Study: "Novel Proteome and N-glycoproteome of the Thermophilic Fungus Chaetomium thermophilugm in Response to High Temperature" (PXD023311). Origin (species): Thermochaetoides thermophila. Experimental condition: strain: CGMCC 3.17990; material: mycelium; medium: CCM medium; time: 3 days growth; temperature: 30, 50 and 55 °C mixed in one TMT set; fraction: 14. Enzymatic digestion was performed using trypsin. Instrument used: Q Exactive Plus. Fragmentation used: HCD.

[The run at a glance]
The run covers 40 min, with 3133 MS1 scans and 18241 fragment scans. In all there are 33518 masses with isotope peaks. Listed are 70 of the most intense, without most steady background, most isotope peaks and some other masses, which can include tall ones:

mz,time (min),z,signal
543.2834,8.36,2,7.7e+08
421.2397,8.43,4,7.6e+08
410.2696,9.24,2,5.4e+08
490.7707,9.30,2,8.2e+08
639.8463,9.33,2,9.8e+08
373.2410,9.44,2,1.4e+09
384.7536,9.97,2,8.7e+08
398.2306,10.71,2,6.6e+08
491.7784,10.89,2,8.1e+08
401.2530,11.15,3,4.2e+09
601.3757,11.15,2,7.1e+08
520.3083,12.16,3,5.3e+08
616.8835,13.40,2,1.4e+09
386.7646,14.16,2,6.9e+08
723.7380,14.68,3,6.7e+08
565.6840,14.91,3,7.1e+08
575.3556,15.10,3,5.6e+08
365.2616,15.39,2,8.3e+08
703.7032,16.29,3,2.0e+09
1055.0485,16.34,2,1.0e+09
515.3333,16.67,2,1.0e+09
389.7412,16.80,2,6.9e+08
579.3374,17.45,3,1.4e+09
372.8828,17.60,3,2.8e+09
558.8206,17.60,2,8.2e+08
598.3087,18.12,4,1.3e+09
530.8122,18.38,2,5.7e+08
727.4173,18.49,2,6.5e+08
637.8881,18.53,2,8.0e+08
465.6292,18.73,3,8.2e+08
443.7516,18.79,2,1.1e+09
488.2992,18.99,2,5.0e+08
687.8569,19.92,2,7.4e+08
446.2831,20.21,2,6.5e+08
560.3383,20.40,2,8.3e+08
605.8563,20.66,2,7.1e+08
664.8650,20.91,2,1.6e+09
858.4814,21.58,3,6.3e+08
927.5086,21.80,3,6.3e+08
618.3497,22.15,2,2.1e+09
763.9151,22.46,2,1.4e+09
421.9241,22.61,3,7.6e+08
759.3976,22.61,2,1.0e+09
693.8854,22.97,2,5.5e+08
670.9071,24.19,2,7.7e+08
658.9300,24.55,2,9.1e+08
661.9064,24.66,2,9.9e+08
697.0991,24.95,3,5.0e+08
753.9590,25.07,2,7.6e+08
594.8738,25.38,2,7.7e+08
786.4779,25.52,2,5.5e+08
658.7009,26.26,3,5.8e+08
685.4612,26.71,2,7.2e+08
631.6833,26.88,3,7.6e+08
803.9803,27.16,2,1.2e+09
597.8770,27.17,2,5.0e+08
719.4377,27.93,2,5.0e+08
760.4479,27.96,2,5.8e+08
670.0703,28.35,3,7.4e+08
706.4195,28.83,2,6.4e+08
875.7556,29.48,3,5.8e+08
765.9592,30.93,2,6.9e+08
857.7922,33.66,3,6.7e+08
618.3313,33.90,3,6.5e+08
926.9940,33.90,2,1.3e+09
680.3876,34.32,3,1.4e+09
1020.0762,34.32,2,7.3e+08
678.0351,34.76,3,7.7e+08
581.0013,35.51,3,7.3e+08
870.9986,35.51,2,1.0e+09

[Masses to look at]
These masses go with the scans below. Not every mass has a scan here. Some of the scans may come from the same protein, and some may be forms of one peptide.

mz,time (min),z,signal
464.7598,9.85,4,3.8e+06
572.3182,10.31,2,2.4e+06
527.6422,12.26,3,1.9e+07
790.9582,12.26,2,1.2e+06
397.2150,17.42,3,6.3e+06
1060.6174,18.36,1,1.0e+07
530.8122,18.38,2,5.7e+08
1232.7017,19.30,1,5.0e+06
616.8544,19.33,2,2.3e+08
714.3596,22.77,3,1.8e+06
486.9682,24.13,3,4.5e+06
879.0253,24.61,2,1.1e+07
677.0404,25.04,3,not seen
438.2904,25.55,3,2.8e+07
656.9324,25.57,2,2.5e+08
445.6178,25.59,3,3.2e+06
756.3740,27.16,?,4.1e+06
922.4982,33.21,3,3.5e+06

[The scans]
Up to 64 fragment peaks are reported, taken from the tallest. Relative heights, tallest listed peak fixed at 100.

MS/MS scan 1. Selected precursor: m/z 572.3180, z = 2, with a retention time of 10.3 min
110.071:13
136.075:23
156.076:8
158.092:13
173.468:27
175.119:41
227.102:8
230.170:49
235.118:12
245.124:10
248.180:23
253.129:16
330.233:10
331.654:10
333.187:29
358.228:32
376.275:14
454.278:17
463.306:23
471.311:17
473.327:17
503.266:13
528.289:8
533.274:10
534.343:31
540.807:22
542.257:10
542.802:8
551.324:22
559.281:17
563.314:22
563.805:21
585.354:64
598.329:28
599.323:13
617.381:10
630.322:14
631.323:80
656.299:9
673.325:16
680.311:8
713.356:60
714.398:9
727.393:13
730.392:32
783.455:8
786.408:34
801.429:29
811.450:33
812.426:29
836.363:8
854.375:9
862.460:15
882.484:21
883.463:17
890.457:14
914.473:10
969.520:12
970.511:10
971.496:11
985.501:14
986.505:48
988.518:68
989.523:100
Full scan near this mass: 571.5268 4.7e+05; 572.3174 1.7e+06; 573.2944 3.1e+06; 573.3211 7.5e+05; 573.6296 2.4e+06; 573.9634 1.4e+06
Interpreted peaks: 158.09 -> y1-NH3, 175.12 -> y1, 230.17 -> tag ion, 245.12 -> y2-NH3, 330.23 -> a1, 333.19 -> y3, 358.23 -> b1, 471.31 -> b2, 542.26 -> y5-NH3, 559.28 -> y5, 563.31 -> precursor-H2O 2+, 563.81 -> precursor-NH3 2+, 585.35 -> b3, 656.30 -> y6-NH3, 673.33 -> y6, 783.46 -> a5, 786.41 -> y7, 811.45 -> b5, 882.48 -> b6, 969.52 -> b7
Best match: (+229.16)-QLNPEASR - 99%

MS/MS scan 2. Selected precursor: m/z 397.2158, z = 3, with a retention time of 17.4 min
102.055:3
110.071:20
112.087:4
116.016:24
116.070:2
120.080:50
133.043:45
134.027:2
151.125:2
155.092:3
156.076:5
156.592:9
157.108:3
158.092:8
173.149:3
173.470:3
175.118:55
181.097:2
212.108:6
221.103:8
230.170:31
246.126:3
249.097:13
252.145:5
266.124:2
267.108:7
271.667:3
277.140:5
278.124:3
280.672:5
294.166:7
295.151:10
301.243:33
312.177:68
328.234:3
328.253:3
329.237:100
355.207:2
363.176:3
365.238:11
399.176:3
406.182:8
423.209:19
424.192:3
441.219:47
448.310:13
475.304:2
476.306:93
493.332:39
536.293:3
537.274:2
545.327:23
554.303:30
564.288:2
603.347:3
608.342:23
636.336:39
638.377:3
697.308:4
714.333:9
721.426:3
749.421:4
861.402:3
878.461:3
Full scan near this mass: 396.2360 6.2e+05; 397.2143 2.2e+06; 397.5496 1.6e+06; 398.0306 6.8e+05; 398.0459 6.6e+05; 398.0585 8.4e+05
Interpreted peaks: 102.06 -> E immonium, 110.07 -> H immonium, 112.09 -> R-NH3 immonium, 120.08 -> F immonium, 133.04 -> C(cam) immonium, 156.59 -> y2 2+, 157.11 -> y1-H2O, 158.09 -> y1-NH3, 175.12 -> y1, 212.11 -> y3-H2O 2+, 230.17 -> tag ion, 249.10 -> EH-H2O internal, 267.11 -> EH internal, 294.17 -> y2-H2O, 295.15 -> y2-NH3, 301.24 -> a1, 312.18 -> y2, 329.24 -> b1, 423.21 -> y3-H2O, 424.19 -> y3-NH3, 441.22 -> y3, 448.31 -> a2, 476.31 -> b2, 536.29 -> y4-H2O, 537.27 -> y4-NH3, 554.30 -> y4, 608.34 -> a3, 636.34 -> b3, 697.31 -> y5-NH3, 714.33 -> y5, 721.43 -> a4, 749.42 -> b4, 861.40 -> y6, 878.46 -> b5
Best match: (+229.16)-VFC(+57.02)LEHR - 85% or (+229.16)-VFC(+57.02)IEHR - 10%
These differ only by I and L, which have the same mass.

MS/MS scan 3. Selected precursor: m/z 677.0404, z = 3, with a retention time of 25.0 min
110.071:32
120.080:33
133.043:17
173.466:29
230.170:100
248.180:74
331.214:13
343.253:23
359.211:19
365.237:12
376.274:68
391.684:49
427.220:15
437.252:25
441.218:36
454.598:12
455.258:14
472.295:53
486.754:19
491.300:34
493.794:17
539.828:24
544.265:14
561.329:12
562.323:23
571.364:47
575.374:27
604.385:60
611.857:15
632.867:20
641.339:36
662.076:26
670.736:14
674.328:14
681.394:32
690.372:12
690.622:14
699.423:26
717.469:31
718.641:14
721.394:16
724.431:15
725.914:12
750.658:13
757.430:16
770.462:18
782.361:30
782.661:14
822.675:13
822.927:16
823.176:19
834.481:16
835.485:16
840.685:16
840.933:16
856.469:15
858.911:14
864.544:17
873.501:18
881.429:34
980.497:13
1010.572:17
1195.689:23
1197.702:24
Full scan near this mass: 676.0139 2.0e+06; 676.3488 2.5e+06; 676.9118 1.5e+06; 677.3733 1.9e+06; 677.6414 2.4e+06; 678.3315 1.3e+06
Interpreted peaks: 110.07 -> H immonium, 120.08 -> F immonium, 230.17 -> tag ion, 376.27 -> y1, 391.68 -> b5 2+, 441.22 -> b6 2+, 491.30 -> y2, 604.39 -> y3, 717.47 -> y4, 782.36 -> b5, 864.54 -> y5, 881.43 -> b6, 980.50 -> b7
Best match: (+229.16)-HGEDNVVGQFIIDK(+229.16) - 99%

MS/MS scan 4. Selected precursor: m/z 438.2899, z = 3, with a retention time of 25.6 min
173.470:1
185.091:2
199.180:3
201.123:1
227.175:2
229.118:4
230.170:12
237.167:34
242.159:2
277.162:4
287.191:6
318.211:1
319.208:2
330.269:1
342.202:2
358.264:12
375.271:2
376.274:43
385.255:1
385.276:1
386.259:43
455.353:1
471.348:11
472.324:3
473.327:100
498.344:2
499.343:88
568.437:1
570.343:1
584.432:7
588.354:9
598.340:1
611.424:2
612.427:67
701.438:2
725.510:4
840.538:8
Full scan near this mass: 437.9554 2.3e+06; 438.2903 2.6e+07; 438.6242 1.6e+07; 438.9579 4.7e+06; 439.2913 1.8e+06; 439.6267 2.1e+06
Interpreted peaks: 199.18 -> IL-CO internal, 201.12 -> LD-CO internal, 227.18 -> IL internal, 229.12 -> LD internal, 230.17 -> tag ion, 237.17 -> y2 2+, 287.19 -> b1, 342.20 -> LLD internal, 358.26 -> a2, 376.27 -> y1, 386.26 -> b2, 471.35 -> a3, 473.33 -> y2, 499.34 -> b3, 570.34 -> y3-H2O, 584.43 -> a4, 588.35 -> y3, 612.43 -> b4, 701.44 -> y4, 725.51 -> b5, 840.54 -> b6
Best match: (+229.16)-GVILLDPK(+229.16) - 99%

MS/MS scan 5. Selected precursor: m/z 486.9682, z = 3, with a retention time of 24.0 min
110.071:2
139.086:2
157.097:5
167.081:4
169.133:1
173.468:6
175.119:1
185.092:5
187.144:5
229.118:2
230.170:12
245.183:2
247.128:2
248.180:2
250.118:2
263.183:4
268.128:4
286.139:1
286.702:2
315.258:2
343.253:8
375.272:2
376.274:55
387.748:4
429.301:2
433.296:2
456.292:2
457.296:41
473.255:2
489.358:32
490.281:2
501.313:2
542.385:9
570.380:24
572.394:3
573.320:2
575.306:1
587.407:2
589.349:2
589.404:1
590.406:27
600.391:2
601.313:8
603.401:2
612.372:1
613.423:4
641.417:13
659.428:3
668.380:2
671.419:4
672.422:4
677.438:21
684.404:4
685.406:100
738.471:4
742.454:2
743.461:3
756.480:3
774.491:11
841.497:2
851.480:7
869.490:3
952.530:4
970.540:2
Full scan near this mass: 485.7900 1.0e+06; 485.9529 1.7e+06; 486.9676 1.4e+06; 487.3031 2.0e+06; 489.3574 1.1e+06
Interpreted peaks: 157.10 -> PS-CO internal, 167.08 -> PS-H2O internal, 185.09 -> PS internal, 229.12 -> LD internal, 230.17 -> tag ion, 245.18 -> y2 2+, 268.13 -> PST-H2O internal, 286.14 -> PST internal, 286.70 -> y3-H2O 2+, 315.26 -> a1, 343.25 -> b1, 376.27 -> y1, 387.75 -> y5 2+, 429.30 -> a2, 457.30 -> b2, 489.36 -> y2, 542.39 -> a3, 570.38 -> b3, 572.39 -> y3-H2O, 590.41 -> y3, 659.43 -> y4-H2O, 668.38 -> b4-NH3, 677.44 -> y4, 685.41 -> b4, 756.48 -> y5-H2O, 774.49 -> y5, 841.50 -> a6, 851.48 -> b6-H2O, 869.49 -> b6, 952.53 -> b7-H2O, 970.54 -> b7
Best match: (+229.16)-LNLDPSTIK(+229.16) - 99%

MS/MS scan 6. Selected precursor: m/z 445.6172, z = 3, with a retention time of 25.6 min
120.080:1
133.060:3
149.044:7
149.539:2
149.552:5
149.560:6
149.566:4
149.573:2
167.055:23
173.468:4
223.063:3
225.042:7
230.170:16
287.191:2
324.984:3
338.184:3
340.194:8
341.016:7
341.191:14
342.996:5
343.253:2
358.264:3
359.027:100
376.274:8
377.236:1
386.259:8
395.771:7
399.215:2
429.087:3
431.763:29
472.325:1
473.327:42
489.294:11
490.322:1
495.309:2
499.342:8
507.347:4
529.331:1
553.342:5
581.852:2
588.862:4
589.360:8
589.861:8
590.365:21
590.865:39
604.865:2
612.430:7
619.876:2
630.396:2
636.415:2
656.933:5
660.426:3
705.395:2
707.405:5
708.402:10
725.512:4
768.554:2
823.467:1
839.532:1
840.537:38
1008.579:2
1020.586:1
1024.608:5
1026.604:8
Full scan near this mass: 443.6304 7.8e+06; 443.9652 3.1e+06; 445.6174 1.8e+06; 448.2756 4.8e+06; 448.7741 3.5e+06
Interpreted peaks: 230.17 -> tag ion, 287.19 -> b1, 358.26 -> a2, 376.27 -> y1, 386.26 -> b2, 473.33 -> y2, 499.34 -> b3, 612.43 -> b4, 725.51 -> b5
Best match: (+229.16)-GVILLDPK(+229.16) with a sodium ion in place of a proton (+21.982 Da) (unlocalised) - 40%

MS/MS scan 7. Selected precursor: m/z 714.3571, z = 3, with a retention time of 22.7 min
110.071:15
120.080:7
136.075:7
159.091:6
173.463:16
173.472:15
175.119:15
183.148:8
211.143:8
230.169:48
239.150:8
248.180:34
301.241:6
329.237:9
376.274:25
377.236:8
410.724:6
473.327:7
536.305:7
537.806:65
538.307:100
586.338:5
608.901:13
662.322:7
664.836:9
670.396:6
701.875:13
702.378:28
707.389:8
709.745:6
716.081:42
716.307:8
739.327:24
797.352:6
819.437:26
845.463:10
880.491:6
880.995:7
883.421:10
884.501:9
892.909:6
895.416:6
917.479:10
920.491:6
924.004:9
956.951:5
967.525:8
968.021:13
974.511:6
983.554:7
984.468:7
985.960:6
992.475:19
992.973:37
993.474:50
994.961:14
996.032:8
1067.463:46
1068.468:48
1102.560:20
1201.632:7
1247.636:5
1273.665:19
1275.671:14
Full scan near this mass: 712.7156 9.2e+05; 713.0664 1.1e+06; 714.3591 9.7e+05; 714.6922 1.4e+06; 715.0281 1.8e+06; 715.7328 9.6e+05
Interpreted peaks: 120.08 -> F immonium, 159.09 -> W immonium, 230.17 -> tag ion, 376.27 -> y1, 377.24 -> b1, 536.31 -> y2, 537.81 -> y6 2+, 701.88 -> y10 2+, 739.33 -> b4, 819.44 -> y4, 895.42 -> b6, 1067.46 -> b8, 1068.47 -> b8 isotope
Best match: (+229.16)-FC(+57.02)SDGVGDVRPWC(+57.02)K(+229.16) - 85%

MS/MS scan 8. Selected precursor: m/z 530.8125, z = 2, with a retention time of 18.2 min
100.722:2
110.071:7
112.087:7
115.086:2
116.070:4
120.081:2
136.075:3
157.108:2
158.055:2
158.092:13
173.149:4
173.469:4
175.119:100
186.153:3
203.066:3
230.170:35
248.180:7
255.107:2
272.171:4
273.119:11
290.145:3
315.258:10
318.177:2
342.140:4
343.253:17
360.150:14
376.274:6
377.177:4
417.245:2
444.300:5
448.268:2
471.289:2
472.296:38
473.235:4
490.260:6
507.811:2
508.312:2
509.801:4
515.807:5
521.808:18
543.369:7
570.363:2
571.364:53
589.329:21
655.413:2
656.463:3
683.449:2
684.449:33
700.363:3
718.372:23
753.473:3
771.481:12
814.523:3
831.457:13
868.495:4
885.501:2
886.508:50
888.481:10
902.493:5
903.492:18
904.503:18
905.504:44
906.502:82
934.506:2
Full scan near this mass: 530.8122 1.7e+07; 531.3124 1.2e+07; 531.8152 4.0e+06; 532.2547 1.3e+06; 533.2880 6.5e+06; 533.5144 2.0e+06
Interpreted peaks: 112.09 -> R-NH3 immonium, 157.11 -> y1-H2O, 158.09 -> y1-NH3, 175.12 -> y1, 203.07 -> SD internal, 230.17 -> tag ion, 273.12 -> y2-NH3, 290.15 -> y2, 315.26 -> a1, 343.25 -> b1, 360.15 -> y3-NH3, 377.18 -> y3, 444.30 -> a2, 472.30 -> b2, 473.24 -> y4-NH3, 490.26 -> y4, 521.81 -> precursor-H2O 2+, 543.37 -> a3, 571.36 -> b3, 589.33 -> y5, 684.45 -> b4, 700.36 -> y6-H2O, 718.37 -> y6, 753.47 -> b5-H2O, 771.48 -> b5, 868.50 -> b6-H2O, 886.51 -> b6
Best match: (+229.16)-LEVISDR - 99%

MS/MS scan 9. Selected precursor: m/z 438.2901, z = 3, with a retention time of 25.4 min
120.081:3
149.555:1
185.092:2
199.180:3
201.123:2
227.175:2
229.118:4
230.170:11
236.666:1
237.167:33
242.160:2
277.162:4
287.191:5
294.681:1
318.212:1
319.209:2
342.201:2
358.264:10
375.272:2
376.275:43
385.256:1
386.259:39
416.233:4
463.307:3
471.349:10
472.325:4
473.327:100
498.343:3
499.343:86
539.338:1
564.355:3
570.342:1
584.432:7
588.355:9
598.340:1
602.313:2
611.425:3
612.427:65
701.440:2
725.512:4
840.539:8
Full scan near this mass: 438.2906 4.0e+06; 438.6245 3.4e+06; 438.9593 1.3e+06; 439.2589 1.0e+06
Same precursor as scan 4 and at about the same time. Shared peaks include that scan's b4, b5, b6, y1, y2, y2 2+, y3 and y4.
Interpreted peaks: 199.18 -> IL-CO internal, 201.12 -> LD-CO internal, 227.18 -> IL internal, 229.12 -> LD internal, 230.17 -> tag ion, 237.17 -> y2 2+, 287.19 -> b1, 294.68 -> y3 2+, 342.20 -> LLD internal, 358.26 -> a2, 376.28 -> y1, 386.26 -> b2, 471.35 -> a3, 473.33 -> y2, 499.34 -> b3, 570.34 -> y3-H2O, 584.43 -> a4, 588.36 -> y3, 612.43 -> b4, 701.44 -> y4, 725.51 -> b5, 840.54 -> b6
Best match: (+229.16)-GVILLDPK(+229.16) - 99%

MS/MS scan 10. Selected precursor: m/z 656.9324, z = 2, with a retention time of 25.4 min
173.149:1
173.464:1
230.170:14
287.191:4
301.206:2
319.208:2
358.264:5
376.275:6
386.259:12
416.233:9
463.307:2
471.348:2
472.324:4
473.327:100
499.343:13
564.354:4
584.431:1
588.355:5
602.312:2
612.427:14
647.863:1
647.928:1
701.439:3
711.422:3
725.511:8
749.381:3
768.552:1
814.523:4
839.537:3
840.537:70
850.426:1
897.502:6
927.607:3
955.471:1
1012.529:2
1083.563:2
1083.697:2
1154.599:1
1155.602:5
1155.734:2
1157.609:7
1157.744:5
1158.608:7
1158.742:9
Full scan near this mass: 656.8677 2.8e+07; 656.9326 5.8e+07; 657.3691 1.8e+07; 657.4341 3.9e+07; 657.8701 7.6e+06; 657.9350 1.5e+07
The same neutral mass as scan 9, in a different charge state and at about the same time. Shared peaks include that scan's b3, b4, b5, b6, y1, y2, y3 and y4.
Interpreted peaks: 230.17 -> tag ion, 287.19 -> b1, 358.26 -> a2, 376.28 -> y1, 386.26 -> b2, 471.35 -> a3, 473.33 -> y2, 499.34 -> b3, 584.43 -> a4, 588.36 -> y3, 612.43 -> b4, 647.93 -> precursor-H2O 2+, 701.44 -> y4, 725.51 -> b5, 814.52 -> y5, 840.54 -> b6, 927.61 -> y6
Best match: (+229.16)-GVILLDPK(+229.16) - 99%

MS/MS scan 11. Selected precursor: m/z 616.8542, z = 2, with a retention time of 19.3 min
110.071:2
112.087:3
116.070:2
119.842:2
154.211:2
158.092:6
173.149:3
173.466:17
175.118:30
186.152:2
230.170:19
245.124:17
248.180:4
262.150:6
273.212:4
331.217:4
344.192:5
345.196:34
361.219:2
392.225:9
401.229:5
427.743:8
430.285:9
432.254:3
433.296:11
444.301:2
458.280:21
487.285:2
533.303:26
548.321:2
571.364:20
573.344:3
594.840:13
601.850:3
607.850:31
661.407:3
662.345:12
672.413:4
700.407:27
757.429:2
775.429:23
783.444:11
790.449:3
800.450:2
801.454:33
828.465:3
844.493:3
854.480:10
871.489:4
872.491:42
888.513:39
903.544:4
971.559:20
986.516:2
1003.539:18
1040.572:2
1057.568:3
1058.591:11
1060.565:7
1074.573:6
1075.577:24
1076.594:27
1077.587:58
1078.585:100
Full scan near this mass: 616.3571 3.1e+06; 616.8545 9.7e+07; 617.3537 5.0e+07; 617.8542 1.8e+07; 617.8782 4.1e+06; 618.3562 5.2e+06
Interpreted peaks: 112.09 -> R-NH3 immonium, 158.09 -> y1-NH3, 175.12 -> y1, 230.17 -> tag ion, 245.12 -> y2-NH3, 262.15 -> y2, 344.19 -> y3-NH3, 345.20 -> b1, 361.22 -> y3, 430.29 -> a2, 432.25 -> y4, 458.28 -> b2, 533.30 -> y5, 571.36 -> b3, 607.85 -> precursor-H2O 2+, 662.35 -> y6, 672.41 -> a4, 700.41 -> b4, 775.43 -> y7, 783.44 -> b5-H2O, 801.45 -> b5, 844.49 -> a6, 854.48 -> b6-H2O, 871.49 -> y8-NH3, 872.49 -> b6, 888.51 -> y8, 971.56 -> b7, 1040.57 -> b8-H2O, 1058.59 -> b8
Best match: (+229.16)-DIIETAVSR - 99%
Probably co-isolated: (+229.16)-TIELDGK(+229.16) (2+), giving 433.30 -> y2, 444.30 -> b2, 548.32 -> y3, 573.34 -> b3, 661.41 -> y4, 790.45 -> y5

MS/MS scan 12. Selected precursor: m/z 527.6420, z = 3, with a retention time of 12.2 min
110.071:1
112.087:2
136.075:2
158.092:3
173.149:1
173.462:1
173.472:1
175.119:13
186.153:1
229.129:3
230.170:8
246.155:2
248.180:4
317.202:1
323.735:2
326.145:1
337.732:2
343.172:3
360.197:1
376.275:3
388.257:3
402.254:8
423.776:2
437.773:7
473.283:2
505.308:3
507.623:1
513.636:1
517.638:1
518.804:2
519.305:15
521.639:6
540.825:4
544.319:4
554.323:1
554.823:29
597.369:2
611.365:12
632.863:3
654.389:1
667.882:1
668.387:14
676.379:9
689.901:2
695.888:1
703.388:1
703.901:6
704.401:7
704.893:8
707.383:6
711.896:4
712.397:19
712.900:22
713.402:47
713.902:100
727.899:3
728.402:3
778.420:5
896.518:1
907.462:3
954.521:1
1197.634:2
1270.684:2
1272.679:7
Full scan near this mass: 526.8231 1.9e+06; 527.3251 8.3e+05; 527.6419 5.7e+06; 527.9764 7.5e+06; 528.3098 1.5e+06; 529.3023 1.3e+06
Interpreted peaks: 112.09 -> R-NH3 immonium, 136.08 -> Y immonium, 158.09 -> y1-NH3, 175.12 -> y1, 229.13 -> y2-NH3, 230.17 -> tag ion, 246.16 -> y2, 317.20 -> b1, 337.73 -> b2 2+, 343.17 -> y3-NH3, 360.20 -> y3, 402.25 -> b3 2+, 437.77 -> b4 2+, 473.28 -> y4, 519.31 -> b5 2+, 521.64 -> precursor-H2O 3+, 544.32 -> y5, 554.82 -> b6 2+, 611.37 -> b7 2+, 632.86 -> y9 2+, 668.39 -> b8 2+, 703.90 -> b9 2+, 704.40 -> b9 2+ isotope, 707.38 -> y6, 778.42 -> y7, 907.46 -> y8
Best match: (+229.16)-SK(+229.16)EAYAINAR - 99%

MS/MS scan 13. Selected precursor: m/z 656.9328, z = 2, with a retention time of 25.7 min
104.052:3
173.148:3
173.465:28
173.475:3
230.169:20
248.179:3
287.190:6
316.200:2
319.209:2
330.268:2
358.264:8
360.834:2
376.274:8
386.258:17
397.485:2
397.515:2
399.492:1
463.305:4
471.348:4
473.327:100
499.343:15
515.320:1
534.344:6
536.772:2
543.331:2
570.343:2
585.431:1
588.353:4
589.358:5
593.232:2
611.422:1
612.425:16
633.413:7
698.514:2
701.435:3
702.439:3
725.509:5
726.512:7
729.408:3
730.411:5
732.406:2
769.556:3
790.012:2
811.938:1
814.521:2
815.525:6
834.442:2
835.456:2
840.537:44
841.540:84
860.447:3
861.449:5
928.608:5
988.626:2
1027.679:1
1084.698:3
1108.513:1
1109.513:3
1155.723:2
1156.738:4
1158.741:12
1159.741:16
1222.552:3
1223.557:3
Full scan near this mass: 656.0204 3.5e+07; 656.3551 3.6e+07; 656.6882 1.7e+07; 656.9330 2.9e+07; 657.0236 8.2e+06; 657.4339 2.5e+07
Same precursor as scan 10 and at about the same time. The peaks in common include that scan's b4, b5, b6, y1, y2, y3, y4 and y5.
Interpreted peaks: 230.17 -> tag ion, 287.19 -> b1, 358.26 -> a2, 376.27 -> y1, 386.26 -> b2, 471.35 -> a3, 473.33 -> y2, 499.34 -> b3, 570.34 -> y3-H2O, 588.35 -> y3, 612.43 -> b4, 701.44 -> y4, 725.51 -> b5, 814.52 -> y5, 840.54 -> b6
Best match: (+229.16)-GVILLDPK(+229.16) - 99%
Probably co-isolated: (+229.16)-IGNTGGMMDNIVASK(+229.16) (3+), giving 463.31 -> y2, 534.34 -> y3, 633.41 -> y4, 729.41 -> b6, 860.45 -> b7

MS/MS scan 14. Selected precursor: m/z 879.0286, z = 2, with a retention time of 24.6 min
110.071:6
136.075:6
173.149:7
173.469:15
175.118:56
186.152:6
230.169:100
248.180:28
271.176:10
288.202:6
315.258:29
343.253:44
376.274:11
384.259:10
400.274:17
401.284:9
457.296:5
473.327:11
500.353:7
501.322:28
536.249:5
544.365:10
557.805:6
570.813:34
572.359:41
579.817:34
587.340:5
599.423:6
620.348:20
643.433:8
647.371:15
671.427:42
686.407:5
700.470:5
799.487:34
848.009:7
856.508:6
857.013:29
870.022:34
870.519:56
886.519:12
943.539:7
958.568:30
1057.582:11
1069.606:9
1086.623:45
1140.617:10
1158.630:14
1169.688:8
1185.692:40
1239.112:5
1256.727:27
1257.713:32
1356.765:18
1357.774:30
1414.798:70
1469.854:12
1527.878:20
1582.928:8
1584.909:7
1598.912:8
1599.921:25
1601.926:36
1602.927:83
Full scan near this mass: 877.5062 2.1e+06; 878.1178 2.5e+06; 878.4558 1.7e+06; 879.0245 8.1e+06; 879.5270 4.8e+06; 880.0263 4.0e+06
Interpreted peaks: 175.12 -> y1, 230.17 -> tag ion, 271.18 -> y2-NH3, 288.20 -> y2, 315.26 -> a1, 343.25 -> b1, 384.26 -> y3-NH3, 400.27 -> b2, 401.28 -> y3, 473.33 -> a3, 500.35 -> y4, 501.32 -> b3, 544.37 -> a4, 572.36 -> b4, 599.42 -> y5, 643.43 -> a5, 671.43 -> b5, 700.47 -> y6, 799.49 -> b6, 870.02 -> precursor-H2O 2+, 870.52 -> precursor-NH3 2+, 886.52 -> b7, 943.54 -> b8, 958.57 -> y9, 1057.58 -> b9, 1069.61 -> y10-NH3, 1086.62 -> y10, 1140.62 -> b10-H2O, 1158.63 -> b10, 1185.69 -> y11, 1256.73 -> y12, 1356.77 -> b12, 1357.77 -> y13, 1414.80 -> y14, 1469.85 -> b13, 1582.93 -> b14
Best match: (+229.16)-LGTAVQSGNTVVLLR - 99%

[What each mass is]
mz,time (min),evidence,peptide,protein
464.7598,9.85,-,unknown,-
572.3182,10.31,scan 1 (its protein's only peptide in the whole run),(+229.16)-QLNPEASR,Uncharacterized protein (G0S742) (rests on one peptide)
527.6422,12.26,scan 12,(+229.16)-SK(+229.16)EAYAINAR,NAD-specific glutamate dehydrogenase (G0S6V6)
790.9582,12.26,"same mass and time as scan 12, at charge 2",(+229.16)-SK(+229.16)EAYAINAR,NAD-specific glutamate dehydrogenase (G0S6V6)
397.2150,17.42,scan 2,(+229.16)-VFC(+57.02)LEHR,Zinc finger domain-containing protein (G0S7M0)
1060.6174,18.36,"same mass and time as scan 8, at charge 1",(+229.16)-LEVISDR,NAD-specific glutamate dehydrogenase (G0S6V6)
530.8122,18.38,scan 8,(+229.16)-LEVISDR,NAD-specific glutamate dehydrogenase (G0S6V6)
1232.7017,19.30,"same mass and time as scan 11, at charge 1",(+229.16)-DIIETAVSR,NAD-specific glutamate dehydrogenase (G0S6V6)
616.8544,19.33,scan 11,(+229.16)-DIIETAVSR,NAD-specific glutamate dehydrogenase (G0S6V6)
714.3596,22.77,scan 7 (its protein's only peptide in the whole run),(+229.16)-FC(+57.02)SDGVGDVRPWC(+57.02)K(+229.16),GPI mannosyltransferase 2 (G0SA04) (rests on one peptide)
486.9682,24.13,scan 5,(+229.16)-LNLDPSTIK(+229.16),NAD-specific glutamate dehydrogenase (G0S6V6)
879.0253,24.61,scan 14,(+229.16)-LGTAVQSGNTVVLLR,Zinc finger domain-containing protein (G0S7M0)
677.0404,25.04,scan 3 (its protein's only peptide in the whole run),(+229.16)-HGEDNVVGQFIIDK(+229.16),non-specific serine/threonine protein kinase (G0SFI5) (rests on one peptide)
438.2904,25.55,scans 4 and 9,(+229.16)-GVILLDPK(+229.16),NAD-specific glutamate dehydrogenase (G0S6V6)
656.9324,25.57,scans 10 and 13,(+229.16)-GVILLDPK(+229.16),NAD-specific glutamate dehydrogenase (G0S6V6)
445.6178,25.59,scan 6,(+229.16)-GVILLDPK(+229.16) with a sodium ion in place of a proton (+21.982 Da) (unlocalised) (only a guess),"NAD-specific glutamate dehydrogenase (G0S6V6), if the peptide is right"
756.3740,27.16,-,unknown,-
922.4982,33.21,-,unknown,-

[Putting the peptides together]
- Scans 2 and 14: 2 peptides of Zinc finger domain-containing protein (CTHT_0036810, G0S7M0, Chaetomium thermophilum). These scans cover residues 55-61 and 292-306 of its 317 residues.
- Scans 4, 5, 8, 9, 10, 11, 12 and 13: 5 peptides of NAD-specific glutamate dehydrogenase (CTHT_0027020, G0S6V6, Chaetomium thermophilum). These scans cover residues 272-278, 294-302, 611-620, 647-654 and 760-768 of its 1103 residues. Scan 6 may belong here too.